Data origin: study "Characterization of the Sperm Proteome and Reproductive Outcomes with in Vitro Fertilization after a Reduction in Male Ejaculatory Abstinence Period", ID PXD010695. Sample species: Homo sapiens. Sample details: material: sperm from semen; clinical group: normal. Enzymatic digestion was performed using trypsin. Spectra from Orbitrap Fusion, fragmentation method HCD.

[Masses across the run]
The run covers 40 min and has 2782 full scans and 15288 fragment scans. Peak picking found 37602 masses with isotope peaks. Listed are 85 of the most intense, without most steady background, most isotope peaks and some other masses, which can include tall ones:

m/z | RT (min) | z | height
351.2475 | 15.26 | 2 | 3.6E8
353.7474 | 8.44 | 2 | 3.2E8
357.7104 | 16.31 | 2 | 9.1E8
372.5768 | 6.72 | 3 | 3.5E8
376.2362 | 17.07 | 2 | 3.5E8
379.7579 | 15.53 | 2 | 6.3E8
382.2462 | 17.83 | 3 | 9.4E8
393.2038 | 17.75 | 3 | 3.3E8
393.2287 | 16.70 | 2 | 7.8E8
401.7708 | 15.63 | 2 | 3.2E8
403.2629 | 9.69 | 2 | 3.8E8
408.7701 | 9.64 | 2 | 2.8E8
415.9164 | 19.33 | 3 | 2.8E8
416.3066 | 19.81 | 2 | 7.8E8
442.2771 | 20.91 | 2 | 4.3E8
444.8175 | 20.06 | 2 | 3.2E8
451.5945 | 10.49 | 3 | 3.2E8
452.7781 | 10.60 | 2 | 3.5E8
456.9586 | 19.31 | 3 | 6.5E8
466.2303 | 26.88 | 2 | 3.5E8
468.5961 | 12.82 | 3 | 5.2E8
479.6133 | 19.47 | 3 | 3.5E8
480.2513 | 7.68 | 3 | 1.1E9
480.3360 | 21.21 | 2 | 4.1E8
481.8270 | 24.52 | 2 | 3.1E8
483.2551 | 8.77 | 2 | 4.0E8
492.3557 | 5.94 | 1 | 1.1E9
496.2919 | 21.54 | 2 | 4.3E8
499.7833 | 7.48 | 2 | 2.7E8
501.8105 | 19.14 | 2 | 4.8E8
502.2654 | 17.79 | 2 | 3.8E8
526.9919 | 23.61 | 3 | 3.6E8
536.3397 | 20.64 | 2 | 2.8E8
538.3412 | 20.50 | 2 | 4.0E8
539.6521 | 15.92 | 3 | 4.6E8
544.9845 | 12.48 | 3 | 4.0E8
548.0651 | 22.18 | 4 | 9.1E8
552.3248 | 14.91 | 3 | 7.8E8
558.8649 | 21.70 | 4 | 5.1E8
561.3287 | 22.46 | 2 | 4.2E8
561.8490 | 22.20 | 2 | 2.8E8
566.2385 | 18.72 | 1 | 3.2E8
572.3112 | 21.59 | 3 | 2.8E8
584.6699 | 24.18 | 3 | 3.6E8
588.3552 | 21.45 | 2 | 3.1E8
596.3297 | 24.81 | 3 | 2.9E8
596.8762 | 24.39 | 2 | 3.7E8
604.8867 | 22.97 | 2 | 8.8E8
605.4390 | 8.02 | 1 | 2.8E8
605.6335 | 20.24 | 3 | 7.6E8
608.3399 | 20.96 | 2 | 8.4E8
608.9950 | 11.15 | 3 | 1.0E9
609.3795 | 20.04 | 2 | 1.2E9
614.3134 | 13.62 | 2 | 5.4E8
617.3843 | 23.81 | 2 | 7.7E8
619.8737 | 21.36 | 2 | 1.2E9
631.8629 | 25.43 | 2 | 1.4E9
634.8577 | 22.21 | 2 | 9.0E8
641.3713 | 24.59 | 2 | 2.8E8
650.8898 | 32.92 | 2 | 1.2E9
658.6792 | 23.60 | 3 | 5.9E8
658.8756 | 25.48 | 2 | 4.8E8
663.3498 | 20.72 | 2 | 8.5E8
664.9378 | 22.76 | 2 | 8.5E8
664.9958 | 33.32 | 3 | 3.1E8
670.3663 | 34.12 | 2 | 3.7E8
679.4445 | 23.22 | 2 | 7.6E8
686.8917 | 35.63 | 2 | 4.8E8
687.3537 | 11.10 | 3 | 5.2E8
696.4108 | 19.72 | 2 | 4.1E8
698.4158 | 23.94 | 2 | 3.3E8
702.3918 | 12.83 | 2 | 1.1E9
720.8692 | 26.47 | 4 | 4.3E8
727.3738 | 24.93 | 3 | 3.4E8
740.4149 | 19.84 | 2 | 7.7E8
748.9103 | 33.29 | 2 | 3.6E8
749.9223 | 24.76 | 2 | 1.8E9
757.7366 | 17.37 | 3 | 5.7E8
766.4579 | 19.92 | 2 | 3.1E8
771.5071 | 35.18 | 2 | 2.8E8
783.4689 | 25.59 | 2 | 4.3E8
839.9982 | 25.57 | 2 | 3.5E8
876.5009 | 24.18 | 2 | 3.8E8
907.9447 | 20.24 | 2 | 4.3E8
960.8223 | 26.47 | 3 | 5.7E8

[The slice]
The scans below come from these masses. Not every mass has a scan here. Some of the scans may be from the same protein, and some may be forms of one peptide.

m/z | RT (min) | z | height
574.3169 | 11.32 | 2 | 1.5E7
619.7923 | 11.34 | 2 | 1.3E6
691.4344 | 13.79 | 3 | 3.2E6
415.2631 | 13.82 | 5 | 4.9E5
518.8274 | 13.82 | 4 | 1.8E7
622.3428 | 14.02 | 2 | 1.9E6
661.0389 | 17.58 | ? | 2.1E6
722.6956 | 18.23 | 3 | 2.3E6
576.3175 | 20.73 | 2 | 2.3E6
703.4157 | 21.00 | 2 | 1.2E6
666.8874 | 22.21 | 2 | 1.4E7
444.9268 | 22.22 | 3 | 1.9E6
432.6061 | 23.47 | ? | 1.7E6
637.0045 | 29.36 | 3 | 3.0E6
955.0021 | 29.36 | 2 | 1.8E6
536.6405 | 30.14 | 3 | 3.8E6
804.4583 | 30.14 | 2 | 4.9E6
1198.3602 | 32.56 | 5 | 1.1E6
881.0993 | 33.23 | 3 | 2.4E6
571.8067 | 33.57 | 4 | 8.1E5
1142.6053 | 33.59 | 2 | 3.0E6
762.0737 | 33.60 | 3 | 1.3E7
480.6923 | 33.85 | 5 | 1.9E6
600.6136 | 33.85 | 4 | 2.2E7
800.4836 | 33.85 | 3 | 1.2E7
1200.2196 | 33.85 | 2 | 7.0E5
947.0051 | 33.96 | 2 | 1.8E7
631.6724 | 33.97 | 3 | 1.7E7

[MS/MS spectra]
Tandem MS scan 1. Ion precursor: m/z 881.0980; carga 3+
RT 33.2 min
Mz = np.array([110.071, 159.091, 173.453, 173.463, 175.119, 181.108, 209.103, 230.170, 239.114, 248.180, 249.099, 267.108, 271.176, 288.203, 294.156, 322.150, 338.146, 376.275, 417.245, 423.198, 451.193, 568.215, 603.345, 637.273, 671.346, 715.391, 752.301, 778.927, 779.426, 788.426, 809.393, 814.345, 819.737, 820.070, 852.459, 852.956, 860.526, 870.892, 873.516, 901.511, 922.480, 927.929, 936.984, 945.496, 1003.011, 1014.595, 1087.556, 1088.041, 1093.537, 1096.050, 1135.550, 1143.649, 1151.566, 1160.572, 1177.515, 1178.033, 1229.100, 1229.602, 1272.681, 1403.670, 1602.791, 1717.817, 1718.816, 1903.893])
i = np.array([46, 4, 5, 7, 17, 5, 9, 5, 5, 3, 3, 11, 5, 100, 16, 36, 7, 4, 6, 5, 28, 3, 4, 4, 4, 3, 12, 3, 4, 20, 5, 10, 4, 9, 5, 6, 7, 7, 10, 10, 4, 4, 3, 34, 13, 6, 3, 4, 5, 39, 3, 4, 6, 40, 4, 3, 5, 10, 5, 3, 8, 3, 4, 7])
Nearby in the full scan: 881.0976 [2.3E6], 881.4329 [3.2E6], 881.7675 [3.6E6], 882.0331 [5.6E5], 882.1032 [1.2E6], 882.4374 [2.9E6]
Top hit: [Acetyl]-AAHEWDWFQREELIGQISDIR
Estimated confidence: firm
Protein: Calmin (CLMN, Q96JQ2)
Identified fragments:
110.071,immonium H
159.091,immonium W
175.119,y1
181.108,int AH-CO
209.103,int AH
239.114,int HE-CO
249.099,int HE-H2O
267.108,int HE
271.176,y2-NH3
288.203,y2
294.156,a3
322.150,b3
338.146,int AHE
423.198,a4
451.193,b4
568.215,int HEWD
603.345,y5
637.273,b5
752.301,b6
778.927,y13²⁺
779.426,y13²⁺+i
788.426,y7
814.345,b12²⁺
819.737,y19³⁺
820.070,y19³⁺+i
852.459,y14²⁺
852.956,y14²⁺+i
870.892,b13²⁺
901.511,y8
936.984,y15-NH3²⁺
945.496,y15²⁺
1003.011,y16²⁺
1014.595,y9
1096.050,y17²⁺
1151.566,y18-H2O²⁺
1160.572,y18²⁺
1229.100,y19²⁺
1229.602,y19²⁺+i
1272.681,y11

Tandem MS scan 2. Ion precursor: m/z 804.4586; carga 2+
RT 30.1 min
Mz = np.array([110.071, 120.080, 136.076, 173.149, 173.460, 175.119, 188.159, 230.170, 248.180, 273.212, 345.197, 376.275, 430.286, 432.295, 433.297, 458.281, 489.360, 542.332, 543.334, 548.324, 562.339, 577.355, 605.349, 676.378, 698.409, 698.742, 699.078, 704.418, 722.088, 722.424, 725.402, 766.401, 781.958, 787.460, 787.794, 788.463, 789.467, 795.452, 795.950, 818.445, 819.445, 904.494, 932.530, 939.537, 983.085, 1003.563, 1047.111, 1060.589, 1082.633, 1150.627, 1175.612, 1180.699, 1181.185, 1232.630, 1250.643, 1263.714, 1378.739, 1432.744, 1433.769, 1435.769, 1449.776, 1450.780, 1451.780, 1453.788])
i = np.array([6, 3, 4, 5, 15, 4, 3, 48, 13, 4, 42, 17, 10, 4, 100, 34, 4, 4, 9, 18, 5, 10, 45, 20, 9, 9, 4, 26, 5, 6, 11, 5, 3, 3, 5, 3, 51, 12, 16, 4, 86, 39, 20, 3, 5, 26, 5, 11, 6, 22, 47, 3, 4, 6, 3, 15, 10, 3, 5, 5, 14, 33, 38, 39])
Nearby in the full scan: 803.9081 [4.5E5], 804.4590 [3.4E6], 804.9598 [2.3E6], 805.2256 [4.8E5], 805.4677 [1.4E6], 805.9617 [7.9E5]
Top hit: [TMT6plex]-DLFVDIQDGK[TMT6plex]
Estimated confidence: firm
Protein: Calmin (CLMN, Q96JQ2)
Identified fragments:
120.080,immonium F
230.170,tag ion
345.197,b1
376.275,y1
430.286,a2
433.297,y2
458.281,b2
548.324,y3
577.355,a3
605.349,b3
676.378,y4
704.418,b4
789.467,y5
795.452,precursor-H2O²⁺
795.950,precursor-NH3²⁺
819.445,b5
904.494,y6
932.530,b6
1003.563,y7
1060.589,b7
1150.627,y8
1175.612,b8
1232.630,b9
1263.714,y9

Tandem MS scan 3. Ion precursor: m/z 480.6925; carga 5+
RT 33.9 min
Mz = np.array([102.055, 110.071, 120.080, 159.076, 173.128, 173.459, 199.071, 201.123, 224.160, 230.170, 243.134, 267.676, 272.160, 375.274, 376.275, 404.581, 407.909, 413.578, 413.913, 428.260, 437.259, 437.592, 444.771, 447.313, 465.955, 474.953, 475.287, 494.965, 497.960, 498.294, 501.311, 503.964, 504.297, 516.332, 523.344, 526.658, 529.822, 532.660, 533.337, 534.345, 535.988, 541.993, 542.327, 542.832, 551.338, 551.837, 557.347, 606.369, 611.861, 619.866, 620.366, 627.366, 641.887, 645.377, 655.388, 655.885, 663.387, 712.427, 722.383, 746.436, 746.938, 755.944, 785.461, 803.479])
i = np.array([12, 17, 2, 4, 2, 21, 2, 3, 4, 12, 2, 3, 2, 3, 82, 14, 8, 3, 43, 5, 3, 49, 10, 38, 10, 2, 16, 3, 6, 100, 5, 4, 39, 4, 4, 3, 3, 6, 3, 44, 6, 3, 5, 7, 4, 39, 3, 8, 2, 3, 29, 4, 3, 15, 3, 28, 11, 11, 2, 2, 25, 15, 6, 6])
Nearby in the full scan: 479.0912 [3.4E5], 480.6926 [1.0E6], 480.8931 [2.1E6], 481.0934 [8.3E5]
Top hit: [TMT6plex]-WK[TMT6plex]DLTHAISILESAK[TMT6plex]
Estimated confidence: firm
Protein: Leucine-rich repeat-containing protein 37A2 (LRRC37A2, A6NM11) (or a close relative)
Identified fragments:
102.055,immonium E
110.071,immonium H
159.076,int SA
173.128,int IS-CO
201.123,int IS
224.160,y2²⁺
230.170,tag ion
243.134,int LE
267.676,y3²⁺
272.160,int AIS
376.275,y1
413.913,b6³⁺
437.592,b7³⁺
444.771,b3²⁺
447.313,y2
475.287,b8³⁺
501.311,b4²⁺
504.297,b9³⁺
516.332,y3-H2O
534.345,y3
541.993,b10³⁺
542.327,b10³⁺+i
542.832,b5-H2O²⁺
551.837,b5²⁺
620.366,b6²⁺
645.377,y4-H2O
655.885,b7²⁺
663.387,y4
712.427,b8²⁺
746.938,b9-H2O²⁺
755.944,b9²⁺
803.479,b10-H2O²⁺

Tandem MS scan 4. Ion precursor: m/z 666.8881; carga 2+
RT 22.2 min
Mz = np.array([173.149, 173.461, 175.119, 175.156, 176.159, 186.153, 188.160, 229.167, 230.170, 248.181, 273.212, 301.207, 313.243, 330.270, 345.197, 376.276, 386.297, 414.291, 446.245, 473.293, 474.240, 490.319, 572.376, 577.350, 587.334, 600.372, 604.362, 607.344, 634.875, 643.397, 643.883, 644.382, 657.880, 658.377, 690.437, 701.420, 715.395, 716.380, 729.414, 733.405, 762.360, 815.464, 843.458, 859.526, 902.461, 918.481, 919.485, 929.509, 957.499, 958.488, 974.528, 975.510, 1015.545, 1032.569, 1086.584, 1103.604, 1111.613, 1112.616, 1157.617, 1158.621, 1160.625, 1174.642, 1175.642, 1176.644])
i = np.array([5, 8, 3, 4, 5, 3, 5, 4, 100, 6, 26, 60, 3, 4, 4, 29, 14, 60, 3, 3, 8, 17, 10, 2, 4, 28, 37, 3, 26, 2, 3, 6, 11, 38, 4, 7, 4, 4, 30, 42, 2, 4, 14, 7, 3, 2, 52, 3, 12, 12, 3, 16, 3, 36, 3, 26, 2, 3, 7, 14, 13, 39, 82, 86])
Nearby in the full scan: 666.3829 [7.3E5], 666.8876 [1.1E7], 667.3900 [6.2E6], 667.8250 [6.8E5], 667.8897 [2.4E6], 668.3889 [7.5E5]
Top hit: [TMT6plex]-ALWENNK[TMT6plex]
Estimated confidence: firm
Protein: Protein chibby homolog 2 (CBY2, Q8NA61)
Identified fragments:
230.170,tag ion
273.212,a1
301.207,b1
376.276,y1
386.297,a2
414.291,b2
473.293,y2-NH3
490.319,y2
572.376,a3
587.334,y3-NH3
600.372,b3
604.362,y3
657.880,precursor-H2O²⁺
658.377,precursor-NH3²⁺
701.420,a4
715.395,y4-H2O
716.380,y4-NH3
729.414,b4
733.405,y4
815.464,a5
843.458,b5
902.461,y5-NH3
919.485,y5
929.509,a6
957.499,b6
1015.545,y6-NH3
1032.569,y6

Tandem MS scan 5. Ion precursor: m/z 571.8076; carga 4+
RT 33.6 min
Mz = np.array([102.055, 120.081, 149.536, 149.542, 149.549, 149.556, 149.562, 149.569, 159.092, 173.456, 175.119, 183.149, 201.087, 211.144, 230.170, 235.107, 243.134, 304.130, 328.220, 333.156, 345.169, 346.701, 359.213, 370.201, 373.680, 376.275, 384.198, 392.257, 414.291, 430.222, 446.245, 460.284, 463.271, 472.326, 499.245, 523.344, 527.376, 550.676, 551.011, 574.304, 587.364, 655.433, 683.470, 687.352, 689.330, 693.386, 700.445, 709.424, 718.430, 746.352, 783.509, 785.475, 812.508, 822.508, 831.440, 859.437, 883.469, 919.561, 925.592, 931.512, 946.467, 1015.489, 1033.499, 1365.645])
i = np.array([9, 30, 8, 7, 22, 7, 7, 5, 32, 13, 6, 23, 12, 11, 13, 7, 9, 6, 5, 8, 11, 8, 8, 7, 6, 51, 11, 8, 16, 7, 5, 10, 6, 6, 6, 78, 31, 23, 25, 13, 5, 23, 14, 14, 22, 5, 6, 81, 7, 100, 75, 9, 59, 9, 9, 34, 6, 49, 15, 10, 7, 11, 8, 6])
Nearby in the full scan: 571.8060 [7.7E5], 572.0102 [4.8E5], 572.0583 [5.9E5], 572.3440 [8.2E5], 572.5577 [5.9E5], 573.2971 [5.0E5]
Top hit: [TMT6plex]-ESQDGLSSFGQPLWFK[TMT6plex]
Estimated confidence: firm
Protein: Leucine-rich repeat-containing protein 37A2 (LRRC37A2, A6NM11) (or a close relative)
Identified fragments:
102.055,immonium E
120.081,immonium F
159.092,immonium W
183.149,int PL-CO
211.144,int PL
230.170,tag ion
235.107,int SF
333.156,int FGQ
346.701,y3-NH3²⁺
359.213,b1
376.275,y1
446.245,b2
460.284,y5²⁺
523.344,y2
574.304,b3
689.330,b4
709.424,y3
746.352,b5
822.508,y4
831.440,a6
859.437,b6
919.561,y5
946.467,b7
1015.489,b8-H2O
1033.499,b8
1365.645,b11

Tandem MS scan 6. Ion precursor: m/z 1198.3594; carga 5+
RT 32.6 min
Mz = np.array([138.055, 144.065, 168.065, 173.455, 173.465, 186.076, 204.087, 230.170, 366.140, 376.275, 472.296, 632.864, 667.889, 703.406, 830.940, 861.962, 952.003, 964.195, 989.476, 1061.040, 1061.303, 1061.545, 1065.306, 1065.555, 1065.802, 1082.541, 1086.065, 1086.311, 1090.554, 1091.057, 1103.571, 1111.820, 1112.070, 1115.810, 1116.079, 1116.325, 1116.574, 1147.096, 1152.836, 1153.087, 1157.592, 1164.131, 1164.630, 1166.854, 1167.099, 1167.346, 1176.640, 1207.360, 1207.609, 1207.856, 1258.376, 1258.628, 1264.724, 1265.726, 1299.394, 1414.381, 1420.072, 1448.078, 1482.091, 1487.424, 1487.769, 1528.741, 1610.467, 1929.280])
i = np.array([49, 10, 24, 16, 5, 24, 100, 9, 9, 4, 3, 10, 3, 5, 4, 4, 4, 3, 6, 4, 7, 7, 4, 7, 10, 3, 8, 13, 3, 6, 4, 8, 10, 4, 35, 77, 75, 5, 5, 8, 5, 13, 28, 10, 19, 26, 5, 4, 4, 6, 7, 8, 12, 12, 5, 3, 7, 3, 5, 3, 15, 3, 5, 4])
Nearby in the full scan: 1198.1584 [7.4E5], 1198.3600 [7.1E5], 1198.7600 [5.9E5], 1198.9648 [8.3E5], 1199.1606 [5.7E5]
Top hit: [TMT6plex]-IEWDTDQWK[TMT6plex]IENYINESTEAQSEQK[TMT6plex]EK[TMT6plex] carrying about 1728 Da of N-glycan of unsettled composition, taking the precursor as the M+2 isotope peak
Estimated confidence: good
Protein: Leucine-rich repeat-containing protein 37A2 (LRRC37A2, A6NM11) (or a close relative)
Identified fragments:
138.055,oxonium HexNAc fragment
144.065,oxonium HexNAc fragment
168.065,oxonium HexNAc-2H2O
186.076,oxonium HexNAc-H2O
204.087,oxonium HexNAc
230.170,tag ion
366.140,oxonium HexHexNAc
376.275,y1
472.296,b2
667.889,y7²⁺
703.406,y8²⁺
830.940,b9²⁺
861.962,y11²⁺
952.003,b11²⁺
989.476,b6
1065.306,Y0⁴⁺
1065.555,Y0⁴⁺+i
1065.802,Y0⁴⁺+2i
1090.554,b13²⁺
1091.057,b13²⁺+i
1116.079,Y1⁴⁺
1116.325,Y1⁴⁺+i
1116.574,Y1⁴⁺+2i
1147.096,b14²⁺
1207.360,Y3⁴⁺
1207.609,Y3⁴⁺+i
1207.856,Y3⁴⁺+2i
1420.072,Y0³⁺
1487.769,Y1³⁺

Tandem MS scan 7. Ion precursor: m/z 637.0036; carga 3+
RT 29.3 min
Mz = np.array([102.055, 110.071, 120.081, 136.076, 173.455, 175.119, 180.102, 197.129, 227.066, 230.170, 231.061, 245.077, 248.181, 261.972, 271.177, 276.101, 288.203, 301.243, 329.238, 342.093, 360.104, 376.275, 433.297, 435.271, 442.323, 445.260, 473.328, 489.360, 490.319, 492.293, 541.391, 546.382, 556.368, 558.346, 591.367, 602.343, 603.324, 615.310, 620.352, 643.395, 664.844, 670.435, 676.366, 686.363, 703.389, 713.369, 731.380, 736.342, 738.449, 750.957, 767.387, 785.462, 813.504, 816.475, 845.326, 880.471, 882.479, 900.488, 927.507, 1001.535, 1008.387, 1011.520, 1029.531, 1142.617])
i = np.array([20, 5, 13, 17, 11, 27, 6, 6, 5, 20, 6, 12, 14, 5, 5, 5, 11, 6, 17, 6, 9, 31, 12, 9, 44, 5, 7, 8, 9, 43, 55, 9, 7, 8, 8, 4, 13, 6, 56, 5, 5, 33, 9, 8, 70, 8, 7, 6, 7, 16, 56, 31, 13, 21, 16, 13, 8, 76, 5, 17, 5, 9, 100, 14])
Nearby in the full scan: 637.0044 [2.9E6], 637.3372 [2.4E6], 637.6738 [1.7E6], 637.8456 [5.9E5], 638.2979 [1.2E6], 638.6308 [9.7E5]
Top hit: [TMT6plex]-VLVEDDEIM[Oxidation]QGFIR
Estimated confidence: firm
Protein: Glycodelin (PAEP, P09466)
Identified fragments:
102.055,immonium E
120.081,immonium F
175.119,y1
227.066,int ED-H2O
230.170,tag ion
231.061,int DD
245.077,int ED
271.177,y2-NH3
276.101,int M[Oxidation]Q
288.203,y2
301.243,a1
329.238,b1
342.093,int EDD-H2O
360.104,int EDD
435.271,y3
442.323,b2
492.293,y4
541.391,b3
603.324,y5-NH3
620.352,y5
670.435,b4
703.389,y6-CH4SO
767.387,y6
785.462,b5
816.475,y7-CH4SO
880.471,y7
882.479,b6-H2O
900.488,b6
1001.535,a7
1011.520,b7-H2O
1029.531,b7
1142.617,b8

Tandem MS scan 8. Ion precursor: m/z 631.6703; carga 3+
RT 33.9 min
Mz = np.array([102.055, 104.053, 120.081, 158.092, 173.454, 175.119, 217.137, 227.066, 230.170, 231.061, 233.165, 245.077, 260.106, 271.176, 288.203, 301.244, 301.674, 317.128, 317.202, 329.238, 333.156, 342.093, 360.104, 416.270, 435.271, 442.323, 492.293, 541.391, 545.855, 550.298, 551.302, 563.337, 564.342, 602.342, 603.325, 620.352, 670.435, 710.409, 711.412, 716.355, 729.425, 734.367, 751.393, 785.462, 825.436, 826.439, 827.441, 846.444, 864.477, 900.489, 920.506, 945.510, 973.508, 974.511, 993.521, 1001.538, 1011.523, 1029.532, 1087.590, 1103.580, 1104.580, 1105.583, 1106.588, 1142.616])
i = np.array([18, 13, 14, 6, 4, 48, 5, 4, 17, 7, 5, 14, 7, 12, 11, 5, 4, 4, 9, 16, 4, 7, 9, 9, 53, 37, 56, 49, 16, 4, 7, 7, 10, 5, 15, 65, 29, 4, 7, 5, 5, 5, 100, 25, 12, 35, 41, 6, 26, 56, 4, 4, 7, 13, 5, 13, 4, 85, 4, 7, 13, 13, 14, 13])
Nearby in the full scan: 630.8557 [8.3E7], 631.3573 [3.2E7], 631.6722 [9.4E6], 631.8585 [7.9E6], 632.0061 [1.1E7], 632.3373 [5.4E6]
Compared with scan 7, the neutral mass is about 16.00 Da lighter. Recurring here: scan 7's b6, b7, b8, y1, y2, y3, y4 and y5. Shifted by that mass: that scan's y6 to 751.393, y7 to 864.477.
Top hit: [TMT6plex]-VLVEDDEIMQGFIR
Estimated confidence: firm
Protein: Glycodelin (PAEP, P09466)
Identified fragments:
102.055,immonium E
104.053,immonium M
120.081,immonium F
158.092,y1-NH3
175.119,y1
227.066,int ED-H2O
230.170,tag ion
231.061,int DD
245.077,int ED
260.106,int MQ
271.176,y2-NH3
288.203,y2
301.244,a1
317.128,int MQG
329.238,b1
333.156,int QGF
342.093,int EDD-H2O
360.104,int EDD
435.271,y3
442.323,b2
492.293,y4
541.391,b3
603.325,y5-NH3
620.352,y5
670.435,b4
734.367,y6-NH3
751.393,y6
785.462,b5
864.477,y7
900.489,b6
993.521,y8
1001.538,a7
1011.523,b7-H2O
1029.532,b7
1142.616,b8

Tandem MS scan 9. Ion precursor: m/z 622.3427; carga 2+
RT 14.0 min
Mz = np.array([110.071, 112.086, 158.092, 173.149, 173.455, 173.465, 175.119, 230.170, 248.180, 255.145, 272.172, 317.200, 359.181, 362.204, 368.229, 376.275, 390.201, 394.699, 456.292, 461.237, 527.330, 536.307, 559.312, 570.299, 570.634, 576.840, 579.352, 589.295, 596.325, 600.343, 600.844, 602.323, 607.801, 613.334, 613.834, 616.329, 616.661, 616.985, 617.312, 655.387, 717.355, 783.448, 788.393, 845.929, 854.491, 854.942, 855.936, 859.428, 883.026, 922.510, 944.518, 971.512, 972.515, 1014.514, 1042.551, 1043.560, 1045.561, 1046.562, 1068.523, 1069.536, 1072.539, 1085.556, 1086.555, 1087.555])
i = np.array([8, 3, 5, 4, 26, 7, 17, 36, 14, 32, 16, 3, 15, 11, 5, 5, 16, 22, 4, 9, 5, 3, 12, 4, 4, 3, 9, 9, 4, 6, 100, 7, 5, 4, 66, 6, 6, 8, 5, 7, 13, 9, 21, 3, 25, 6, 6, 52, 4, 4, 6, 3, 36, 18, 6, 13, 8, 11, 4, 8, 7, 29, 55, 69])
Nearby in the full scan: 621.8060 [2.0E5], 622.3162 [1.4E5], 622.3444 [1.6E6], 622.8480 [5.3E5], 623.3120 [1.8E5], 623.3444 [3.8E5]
Top hit: [TMT6plex]-C[Carbamidomethyl]AQQAALPR
Estimated confidence: firm
Protein: Protein chibby homolog 2 (CBY2, Q8NA61)
Identified fragments:
112.086,immonium R-NH3
158.092,y1-NH3
175.119,y1
230.170,tag ion
255.145,y2-NH3
272.172,y2
362.204,a1
368.229,y3-NH3
390.201,b1
456.292,y4
461.237,b2
527.330,y5
589.295,b3
613.334,precursor-H2O²⁺
613.834,precursor-NH3²⁺
655.387,y6
717.355,b4
783.448,y7
788.393,b5
854.491,y8
859.428,b6
944.518,a7
972.515,b7

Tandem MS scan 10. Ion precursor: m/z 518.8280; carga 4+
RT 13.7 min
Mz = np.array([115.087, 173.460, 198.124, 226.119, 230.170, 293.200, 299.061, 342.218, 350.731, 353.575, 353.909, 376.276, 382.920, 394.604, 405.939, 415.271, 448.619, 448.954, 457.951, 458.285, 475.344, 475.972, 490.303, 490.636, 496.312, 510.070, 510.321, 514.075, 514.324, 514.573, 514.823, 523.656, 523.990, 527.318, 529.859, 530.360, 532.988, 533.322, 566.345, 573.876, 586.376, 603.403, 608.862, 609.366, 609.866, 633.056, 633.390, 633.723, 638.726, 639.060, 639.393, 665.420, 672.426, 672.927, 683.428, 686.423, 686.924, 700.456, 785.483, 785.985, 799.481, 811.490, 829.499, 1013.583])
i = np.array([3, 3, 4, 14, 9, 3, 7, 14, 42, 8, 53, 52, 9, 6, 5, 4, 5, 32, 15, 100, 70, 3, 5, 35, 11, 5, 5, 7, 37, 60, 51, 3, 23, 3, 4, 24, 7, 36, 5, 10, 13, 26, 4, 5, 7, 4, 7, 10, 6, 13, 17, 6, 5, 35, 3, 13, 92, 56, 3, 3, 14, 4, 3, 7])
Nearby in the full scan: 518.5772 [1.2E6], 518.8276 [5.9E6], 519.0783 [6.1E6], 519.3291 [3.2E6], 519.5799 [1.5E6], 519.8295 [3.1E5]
Top hit: [TMT6plex]-K[TMT6plex]K[TMT6plex]DSPEPQVK[TMT6plex]
Estimated confidence: firm
Protein: Calmin (CLMN, Q96JQ2)
Identified fragments:
198.124,int PQ-CO
226.119,int PQ
230.170,tag ion
342.218,y4-NH3²⁺
350.731,y4²⁺
353.909,b3³⁺
376.276,y1
382.920,b4³⁺
415.271,b5³⁺
458.285,b6³⁺
475.344,y2
490.636,b7³⁺
514.324,precursor-H2O⁴⁺
514.573,precursor-NH3⁴⁺
514.823,precursor-NH3⁴⁺+i
530.360,b3²⁺
533.322,b8³⁺
566.345,b9³⁺
573.876,b4²⁺
586.376,y3-NH3
603.403,y3
683.428,y4-NH3
686.924,b6²⁺
700.456,y4
799.481,b8²⁺
811.490,y5-H2O
829.499,y5
1013.583,y7

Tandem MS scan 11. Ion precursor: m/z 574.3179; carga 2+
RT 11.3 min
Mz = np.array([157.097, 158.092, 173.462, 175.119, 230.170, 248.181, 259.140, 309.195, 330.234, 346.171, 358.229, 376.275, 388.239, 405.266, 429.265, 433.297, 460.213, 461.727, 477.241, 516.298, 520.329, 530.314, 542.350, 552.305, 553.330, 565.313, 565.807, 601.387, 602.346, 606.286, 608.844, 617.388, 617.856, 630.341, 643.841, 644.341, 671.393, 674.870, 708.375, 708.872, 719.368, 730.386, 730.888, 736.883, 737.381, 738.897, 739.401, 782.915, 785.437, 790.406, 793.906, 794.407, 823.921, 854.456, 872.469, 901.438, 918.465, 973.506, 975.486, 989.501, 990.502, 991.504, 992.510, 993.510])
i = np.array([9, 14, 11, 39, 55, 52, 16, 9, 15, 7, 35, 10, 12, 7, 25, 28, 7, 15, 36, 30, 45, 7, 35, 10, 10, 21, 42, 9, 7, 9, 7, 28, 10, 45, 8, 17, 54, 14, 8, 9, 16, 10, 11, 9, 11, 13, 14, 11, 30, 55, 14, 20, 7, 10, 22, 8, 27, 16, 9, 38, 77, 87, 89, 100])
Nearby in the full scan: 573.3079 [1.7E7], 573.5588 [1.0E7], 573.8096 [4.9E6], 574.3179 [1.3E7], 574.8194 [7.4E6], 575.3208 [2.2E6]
Top hit: [TMT6plex]-QALENSTR
Estimated confidence: firm
Protein: Calmin (CLMN, Q96JQ2)
Identified fragments:
158.092,y1-NH3
175.119,y1
230.170,tag ion
259.140,y2-NH3
330.234,a1
346.171,y3-NH3
358.229,b1
429.265,b2
460.213,y4-NH3
477.241,y4
542.350,b3
565.313,precursor-H2O²⁺
565.807,precursor-NH3²⁺
606.286,y5
671.393,b4
719.368,y6
785.437,b5
790.406,y7
854.456,b6-H2O
872.469,b6
973.506,b7

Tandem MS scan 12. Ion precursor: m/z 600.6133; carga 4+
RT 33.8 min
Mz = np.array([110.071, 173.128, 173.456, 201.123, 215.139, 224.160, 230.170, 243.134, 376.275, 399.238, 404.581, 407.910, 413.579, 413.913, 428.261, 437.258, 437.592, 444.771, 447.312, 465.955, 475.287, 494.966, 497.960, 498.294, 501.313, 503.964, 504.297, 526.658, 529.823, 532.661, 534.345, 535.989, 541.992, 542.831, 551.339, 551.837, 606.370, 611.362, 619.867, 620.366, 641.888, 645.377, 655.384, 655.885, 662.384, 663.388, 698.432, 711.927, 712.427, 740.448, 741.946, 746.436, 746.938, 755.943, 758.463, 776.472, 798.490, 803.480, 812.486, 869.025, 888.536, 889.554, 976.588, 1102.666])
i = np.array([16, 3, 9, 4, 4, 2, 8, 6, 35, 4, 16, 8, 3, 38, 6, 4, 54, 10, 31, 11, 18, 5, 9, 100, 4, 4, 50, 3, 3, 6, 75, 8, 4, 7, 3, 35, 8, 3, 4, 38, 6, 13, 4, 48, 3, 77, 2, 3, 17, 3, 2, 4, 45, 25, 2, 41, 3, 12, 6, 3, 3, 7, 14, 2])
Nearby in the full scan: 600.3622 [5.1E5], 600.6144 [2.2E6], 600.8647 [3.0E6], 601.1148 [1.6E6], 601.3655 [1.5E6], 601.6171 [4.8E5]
The same neutral mass as scan 3, in a different charge state and at about the same time. Shared peaks include scan 3's b9²⁺, b9³⁺, b10³⁺, y1, y2, y2²⁺, y3 and y4.
Top hit: [TMT6plex]-WK[TMT6plex]DLTHAISILESAK[TMT6plex]
Estimated confidence: firm
Protein: Leucine-rich repeat-containing protein 37A2 (LRRC37A2, A6NM11) (or a close relative)
Identified fragments:
110.071,immonium H
173.128,int IS-CO
201.123,int IS
215.139,int LT
224.160,y2²⁺
230.170,tag ion
243.134,int LE
376.275,y1
413.913,b6³⁺
437.592,b7³⁺
444.771,b3²⁺
447.312,y2
475.287,b8³⁺
501.313,b4²⁺
504.297,b9³⁺
534.345,y3
541.992,b10³⁺
542.831,b5-H2O²⁺
551.837,b5²⁺
611.362,b6-H2O²⁺
620.366,b6²⁺
645.377,y4-H2O
655.885,b7²⁺
663.388,y4
712.427,b8²⁺
746.938,b9-H2O²⁺
755.943,b9²⁺
758.463,y5-H2O
776.472,y5
803.480,b10-H2O²⁺
812.486,b10²⁺
869.025,b11²⁺
888.536,b3
889.554,y6
976.588,y7
1102.666,b5

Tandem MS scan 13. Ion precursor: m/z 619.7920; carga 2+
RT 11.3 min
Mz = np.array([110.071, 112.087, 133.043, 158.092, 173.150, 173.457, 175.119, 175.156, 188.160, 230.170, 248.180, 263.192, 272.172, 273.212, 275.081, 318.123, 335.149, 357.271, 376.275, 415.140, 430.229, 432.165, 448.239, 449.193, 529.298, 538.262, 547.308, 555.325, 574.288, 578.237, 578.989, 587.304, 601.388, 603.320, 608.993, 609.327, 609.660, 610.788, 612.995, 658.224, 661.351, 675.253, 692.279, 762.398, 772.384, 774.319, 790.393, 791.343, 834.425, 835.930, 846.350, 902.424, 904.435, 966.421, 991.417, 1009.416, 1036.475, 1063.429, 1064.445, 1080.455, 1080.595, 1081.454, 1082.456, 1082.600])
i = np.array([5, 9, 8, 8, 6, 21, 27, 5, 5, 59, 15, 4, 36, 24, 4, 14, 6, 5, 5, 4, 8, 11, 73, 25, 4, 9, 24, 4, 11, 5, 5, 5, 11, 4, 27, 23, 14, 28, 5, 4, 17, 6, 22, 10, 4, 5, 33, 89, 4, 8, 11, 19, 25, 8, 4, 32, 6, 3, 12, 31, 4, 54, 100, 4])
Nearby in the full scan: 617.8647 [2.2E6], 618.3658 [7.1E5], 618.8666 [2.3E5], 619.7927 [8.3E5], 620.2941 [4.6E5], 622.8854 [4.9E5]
Top hit: [TMT6plex]-W[Dioxidation]VNENC[Carbamidomethyl]R
Estimated confidence: good
Protein: Protein chibby homolog 2 (CBY2, Q8NA61)
Identified fragments:
112.087,immonium R-NH3
133.043,immonium C(cam)
158.092,y1-NH3
175.119,y1
230.170,tag ion
318.123,y2-NH3
335.149,y2
432.165,y3-NH3
448.239,b1
449.193,y3
529.298,b2-H2O
547.308,b2
578.237,y4
610.788,precursor-H2O²⁺
661.351,b3
675.253,y5-NH3
692.279,y5
762.398,a4
772.384,b4-H2O
774.319,y6-NH3
790.393,b4
791.343,y6
904.435,b5

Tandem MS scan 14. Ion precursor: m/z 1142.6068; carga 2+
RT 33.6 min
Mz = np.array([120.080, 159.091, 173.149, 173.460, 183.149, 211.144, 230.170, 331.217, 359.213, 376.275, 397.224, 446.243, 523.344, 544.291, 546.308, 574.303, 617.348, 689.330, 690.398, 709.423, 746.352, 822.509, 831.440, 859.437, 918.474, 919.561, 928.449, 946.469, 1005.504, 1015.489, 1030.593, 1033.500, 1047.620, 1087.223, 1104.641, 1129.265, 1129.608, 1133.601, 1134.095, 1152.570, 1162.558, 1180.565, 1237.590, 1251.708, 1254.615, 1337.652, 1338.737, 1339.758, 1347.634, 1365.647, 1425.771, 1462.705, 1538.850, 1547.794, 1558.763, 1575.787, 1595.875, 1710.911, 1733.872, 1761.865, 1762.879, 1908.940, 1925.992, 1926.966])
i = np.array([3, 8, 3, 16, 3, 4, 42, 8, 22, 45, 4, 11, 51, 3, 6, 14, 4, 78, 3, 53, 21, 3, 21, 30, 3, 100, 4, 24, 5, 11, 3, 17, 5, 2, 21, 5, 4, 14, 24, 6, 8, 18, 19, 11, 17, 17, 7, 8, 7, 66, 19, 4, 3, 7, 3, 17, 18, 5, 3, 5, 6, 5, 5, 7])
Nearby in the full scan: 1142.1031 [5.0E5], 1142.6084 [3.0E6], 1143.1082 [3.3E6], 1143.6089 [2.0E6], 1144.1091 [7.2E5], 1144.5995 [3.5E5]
Same neutral mass as scan 5, in a different charge state and at about the same time. Shared peaks include scan 5's b7, b8, b11, y1, y2, y3, y4 and y5.
Top hit: [TMT6plex]-ESQDGLSSFGQPLWFK[TMT6plex]
Estimated confidence: firm
Protein: Leucine-rich repeat-containing protein 37A2 (LRRC37A2, A6NM11) (or a close relative)
Identified fragments:
120.080,immonium F
159.091,immonium W
183.149,int PL-CO
211.144,int PL
230.170,tag ion
331.217,a1
359.213,b1
376.275,y1
397.224,int PLW
446.243,b2
523.344,y2
544.291,int PLWF
546.308,a3
574.303,b3
689.330,b4
709.423,y3
746.352,b5
822.509,y4
831.440,a6
859.437,b6
918.474,a7
919.561,y5
928.449,b7-H2O
946.469,b7
1005.504,a8
1015.489,b8-H2O
1030.593,y6-NH3
1033.500,b8
1047.620,y6
1104.641,y7
1133.601,precursor-H2O²⁺
1134.095,precursor-NH3²⁺
1152.570,a9
1162.558,b9-H2O
1180.565,b9
1237.590,b10
1251.708,y8
1337.652,a11
1338.737,y9
1347.634,b11-H2O
1365.647,b11
1425.771,y10
1462.705,b12
1538.850,y11
1547.794,a13
1558.763,b13-NH3
1575.787,b13
1595.875,y12
1710.911,y13
1733.872,a14
1761.865,b14
1762.879,b14+i
1908.940,b15
1925.992,y15

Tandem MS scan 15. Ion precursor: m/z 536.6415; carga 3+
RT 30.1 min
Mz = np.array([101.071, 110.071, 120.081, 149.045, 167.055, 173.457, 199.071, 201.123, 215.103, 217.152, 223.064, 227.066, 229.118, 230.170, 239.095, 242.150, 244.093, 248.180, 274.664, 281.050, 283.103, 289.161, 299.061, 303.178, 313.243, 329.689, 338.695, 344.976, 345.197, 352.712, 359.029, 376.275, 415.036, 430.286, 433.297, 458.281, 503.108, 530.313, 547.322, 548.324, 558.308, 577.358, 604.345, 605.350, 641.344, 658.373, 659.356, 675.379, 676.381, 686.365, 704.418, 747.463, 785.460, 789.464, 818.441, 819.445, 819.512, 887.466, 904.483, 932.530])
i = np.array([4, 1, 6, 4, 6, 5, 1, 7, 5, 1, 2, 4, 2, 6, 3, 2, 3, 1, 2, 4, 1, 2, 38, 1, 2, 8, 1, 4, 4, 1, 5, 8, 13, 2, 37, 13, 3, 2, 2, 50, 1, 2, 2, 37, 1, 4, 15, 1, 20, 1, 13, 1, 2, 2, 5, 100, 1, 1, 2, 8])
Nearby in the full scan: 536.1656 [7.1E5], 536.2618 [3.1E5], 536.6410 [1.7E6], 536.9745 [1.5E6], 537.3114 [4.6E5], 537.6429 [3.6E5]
The same neutral mass as scan 2, at another charge and at about the same time. The peaks in common include that scan's b4, b5, b6, y1, y2, y3, y4 and y5.
Top hit: [TMT6plex]-DLFVDIQDGK[TMT6plex]
Estimated confidence: firm
Protein: Calmin (CLMN, Q96JQ2)
Identified fragments:
101.071,immonium Q
120.081,immonium F
201.123,int DI-CO
215.103,int VD
217.152,y2²⁺
229.118,int DI
230.170,tag ion
242.150,int IQ
244.093,int QD
274.664,y3²⁺
329.689,y4-H2O²⁺
338.695,y4²⁺
345.197,b1
376.275,y1
430.286,a2
433.297,y2
458.281,b2
530.313,y3-H2O
548.324,y3
577.358,a3
605.350,b3
658.373,y4-H2O
659.356,y4-NH3
676.381,y4
704.418,b4
789.464,y5
819.445,b5
887.466,y6-NH3
932.530,b6

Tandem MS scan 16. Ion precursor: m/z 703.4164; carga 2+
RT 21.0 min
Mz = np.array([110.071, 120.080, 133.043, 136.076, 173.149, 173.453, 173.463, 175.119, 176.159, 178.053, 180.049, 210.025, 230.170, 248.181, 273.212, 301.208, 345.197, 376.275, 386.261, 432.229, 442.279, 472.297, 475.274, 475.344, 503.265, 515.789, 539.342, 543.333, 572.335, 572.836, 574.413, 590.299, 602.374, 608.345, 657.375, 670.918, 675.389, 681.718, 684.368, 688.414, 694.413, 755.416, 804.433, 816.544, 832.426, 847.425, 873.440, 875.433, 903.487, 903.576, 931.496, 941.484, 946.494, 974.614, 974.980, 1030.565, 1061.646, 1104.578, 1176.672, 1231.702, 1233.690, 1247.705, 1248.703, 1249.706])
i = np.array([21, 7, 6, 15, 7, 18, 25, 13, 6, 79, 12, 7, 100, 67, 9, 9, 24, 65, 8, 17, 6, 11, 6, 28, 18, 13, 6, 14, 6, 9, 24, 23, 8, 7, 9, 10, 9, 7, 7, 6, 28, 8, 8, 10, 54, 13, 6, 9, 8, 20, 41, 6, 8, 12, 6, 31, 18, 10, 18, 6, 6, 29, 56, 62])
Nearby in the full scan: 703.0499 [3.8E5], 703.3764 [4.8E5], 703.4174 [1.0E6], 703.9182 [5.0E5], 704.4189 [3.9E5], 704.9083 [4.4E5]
Top hit: [TMT6plex]-DSASLEVVK[TMT6plex]
Estimated confidence: firm
Protein: Protein chibby homolog 2 (CBY2, Q8NA61)
Identified fragments:
230.170,tag ion
345.197,b1
376.275,y1
432.229,b2
475.274,a3
475.344,y2
503.265,b3
574.413,y3
590.299,b4
694.413,precursor-H2O²⁺
804.433,a6
816.544,y5
832.426,b6
903.576,y6
931.496,b7
974.614,y7
1030.565,b8
1061.646,y8

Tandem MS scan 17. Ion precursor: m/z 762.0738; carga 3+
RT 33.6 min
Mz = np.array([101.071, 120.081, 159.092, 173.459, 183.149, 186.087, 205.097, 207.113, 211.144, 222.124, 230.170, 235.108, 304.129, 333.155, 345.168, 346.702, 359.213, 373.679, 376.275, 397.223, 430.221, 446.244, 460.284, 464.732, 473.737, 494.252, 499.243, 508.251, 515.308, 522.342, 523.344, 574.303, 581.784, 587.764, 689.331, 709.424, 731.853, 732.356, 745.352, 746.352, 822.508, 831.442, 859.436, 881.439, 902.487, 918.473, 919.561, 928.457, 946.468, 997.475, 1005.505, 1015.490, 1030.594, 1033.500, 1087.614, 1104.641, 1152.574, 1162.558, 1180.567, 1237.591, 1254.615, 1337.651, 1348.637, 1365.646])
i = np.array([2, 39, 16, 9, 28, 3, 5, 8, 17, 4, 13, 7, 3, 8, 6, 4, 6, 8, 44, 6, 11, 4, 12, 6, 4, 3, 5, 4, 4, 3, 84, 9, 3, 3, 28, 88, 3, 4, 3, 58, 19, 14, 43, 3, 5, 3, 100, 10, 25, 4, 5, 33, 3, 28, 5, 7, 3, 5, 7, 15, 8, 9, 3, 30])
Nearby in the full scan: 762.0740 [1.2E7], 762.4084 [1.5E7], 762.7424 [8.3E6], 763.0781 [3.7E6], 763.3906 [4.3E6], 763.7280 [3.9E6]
Same neutral mass as scan 14, in a different charge state and at about the same time. Shared peaks include scan 14's b10, b11, y1, y2, y3, y4, y5 and y7.
Top hit: [TMT6plex]-ESQDGLSSFGQPLWFK[TMT6plex]
Estimated confidence: firm
Protein: Leucine-rich repeat-containing protein 37A2 (LRRC37A2, A6NM11) (or a close relative)
Identified fragments:
101.071,immonium Q
120.081,immonium F
159.092,immonium W
183.149,int PL-CO
186.087,int GQ
205.097,int FG
207.113,int SF-CO
211.144,int PL
230.170,tag ion
235.108,int SF
333.155,int FGQ
346.702,y3-NH3²⁺
359.213,b1
376.275,y1
397.223,int PLW
446.244,b2
460.284,y5²⁺
523.344,y2
574.303,b3
689.331,b4
709.424,y3
746.352,b5
822.508,y4
831.442,a6
859.436,b6
918.473,a7
919.561,y5
928.457,b7-H2O
946.468,b7
1005.505,a8
1015.490,b8-H2O
1030.594,y6-NH3
1033.500,b8
1087.614,y7-NH3
1104.641,y7
1152.574,a9
1162.558,b9-H2O
1180.567,b9
1237.591,b10
1337.651,a11
1365.646,b11

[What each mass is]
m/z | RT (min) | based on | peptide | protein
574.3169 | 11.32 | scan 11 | [TMT6plex]-QALENSTR | CLMN
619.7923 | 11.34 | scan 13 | [TMT6plex]-W[Dioxidation]VNENC[Carbamidomethyl]R | CBY2
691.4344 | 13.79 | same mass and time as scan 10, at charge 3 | [TMT6plex]-K[TMT6plex]K[TMT6plex]DSPEPQVK[TMT6plex] | CLMN
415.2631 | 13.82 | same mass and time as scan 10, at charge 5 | [TMT6plex]-K[TMT6plex]K[TMT6plex]DSPEPQVK[TMT6plex] | CLMN
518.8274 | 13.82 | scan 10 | [TMT6plex]-K[TMT6plex]K[TMT6plex]DSPEPQVK[TMT6plex] | CLMN
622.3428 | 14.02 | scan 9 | [TMT6plex]-C[Carbamidomethyl]AQQAALPR | CBY2
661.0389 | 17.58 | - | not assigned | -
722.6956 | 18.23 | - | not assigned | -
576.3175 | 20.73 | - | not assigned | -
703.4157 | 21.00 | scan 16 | [TMT6plex]-DSASLEVVK[TMT6plex] | CBY2
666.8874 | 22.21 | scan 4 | [TMT6plex]-ALWENNK[TMT6plex] | CBY2
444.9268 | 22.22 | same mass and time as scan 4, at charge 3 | [TMT6plex]-ALWENNK[TMT6plex] | CBY2
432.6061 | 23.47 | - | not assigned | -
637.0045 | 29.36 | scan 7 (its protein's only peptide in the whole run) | [TMT6plex]-VLVEDDEIM[Oxidation]QGFIR | PAEP (rests on one peptide)
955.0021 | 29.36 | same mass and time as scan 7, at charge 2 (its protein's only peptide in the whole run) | [TMT6plex]-VLVEDDEIM[Oxidation]QGFIR | PAEP (rests on one peptide)
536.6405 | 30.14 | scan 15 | [TMT6plex]-DLFVDIQDGK[TMT6plex] | CLMN
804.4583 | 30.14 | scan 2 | [TMT6plex]-DLFVDIQDGK[TMT6plex] | CLMN
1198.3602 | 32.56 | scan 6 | [TMT6plex]-IEWDTDQWK[TMT6plex]IENYINESTEAQSEQK[TMT6plex]EK[TMT6plex] carrying about 1728 Da of N-glycan of unsettled composition, taking the precursor as the M+2 isotope peak | LRRC37A2 (or a close relative)
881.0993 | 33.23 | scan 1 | [Acetyl]-AAHEWDWFQREELIGQISDIR | CLMN
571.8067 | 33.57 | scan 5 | [TMT6plex]-ESQDGLSSFGQPLWFK[TMT6plex] | LRRC37A2 (or a close relative)
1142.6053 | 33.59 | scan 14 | [TMT6plex]-ESQDGLSSFGQPLWFK[TMT6plex] | LRRC37A2 (or a close relative)
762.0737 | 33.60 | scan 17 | [TMT6plex]-ESQDGLSSFGQPLWFK[TMT6plex] | LRRC37A2 (or a close relative)
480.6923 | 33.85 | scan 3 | [TMT6plex]-WK[TMT6plex]DLTHAISILESAK[TMT6plex] | LRRC37A2 (or a close relative)
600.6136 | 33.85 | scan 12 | [TMT6plex]-WK[TMT6plex]DLTHAISILESAK[TMT6plex] | LRRC37A2 (or a close relative)
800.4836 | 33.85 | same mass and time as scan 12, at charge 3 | [TMT6plex]-WK[TMT6plex]DLTHAISILESAK[TMT6plex] | LRRC37A2 (or a close relative)
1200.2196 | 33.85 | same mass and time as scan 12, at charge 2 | [TMT6plex]-WK[TMT6plex]DLTHAISILESAK[TMT6plex] | LRRC37A2 (or a close relative)
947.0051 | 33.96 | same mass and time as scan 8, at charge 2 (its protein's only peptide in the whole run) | [TMT6plex]-VLVEDDEIMQGFIR | PAEP (rests on one peptide)
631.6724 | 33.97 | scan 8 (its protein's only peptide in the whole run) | [TMT6plex]-VLVEDDEIMQGFIR | PAEP (rests on one peptide)

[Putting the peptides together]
- Scans 1, 2, 10, 11 and 15: 4 peptides of Calmin (CLMN, Q96JQ2). These scans cover residues 2-22, 57-66, 237-244 and 616-625 of its 1002 residues.
- Scans 3, 5, 6, 12, 14 and 17: 3 peptides of Leucine-rich repeat-containing protein 37A2 (LRRC37A2, A6NM11). These scans cover residues 1272-1286, 1539-1565 and 1636-1651 of its 1700 residues. Each could also come from a close relative.
- Scans 4, 9, 13 and 16: 4 peptides of Protein chibby homolog 2 (CBY2, Q8NA61). These scans cover residues 71-79, 135-141, 222-230 and 399-405 of its 448 residues.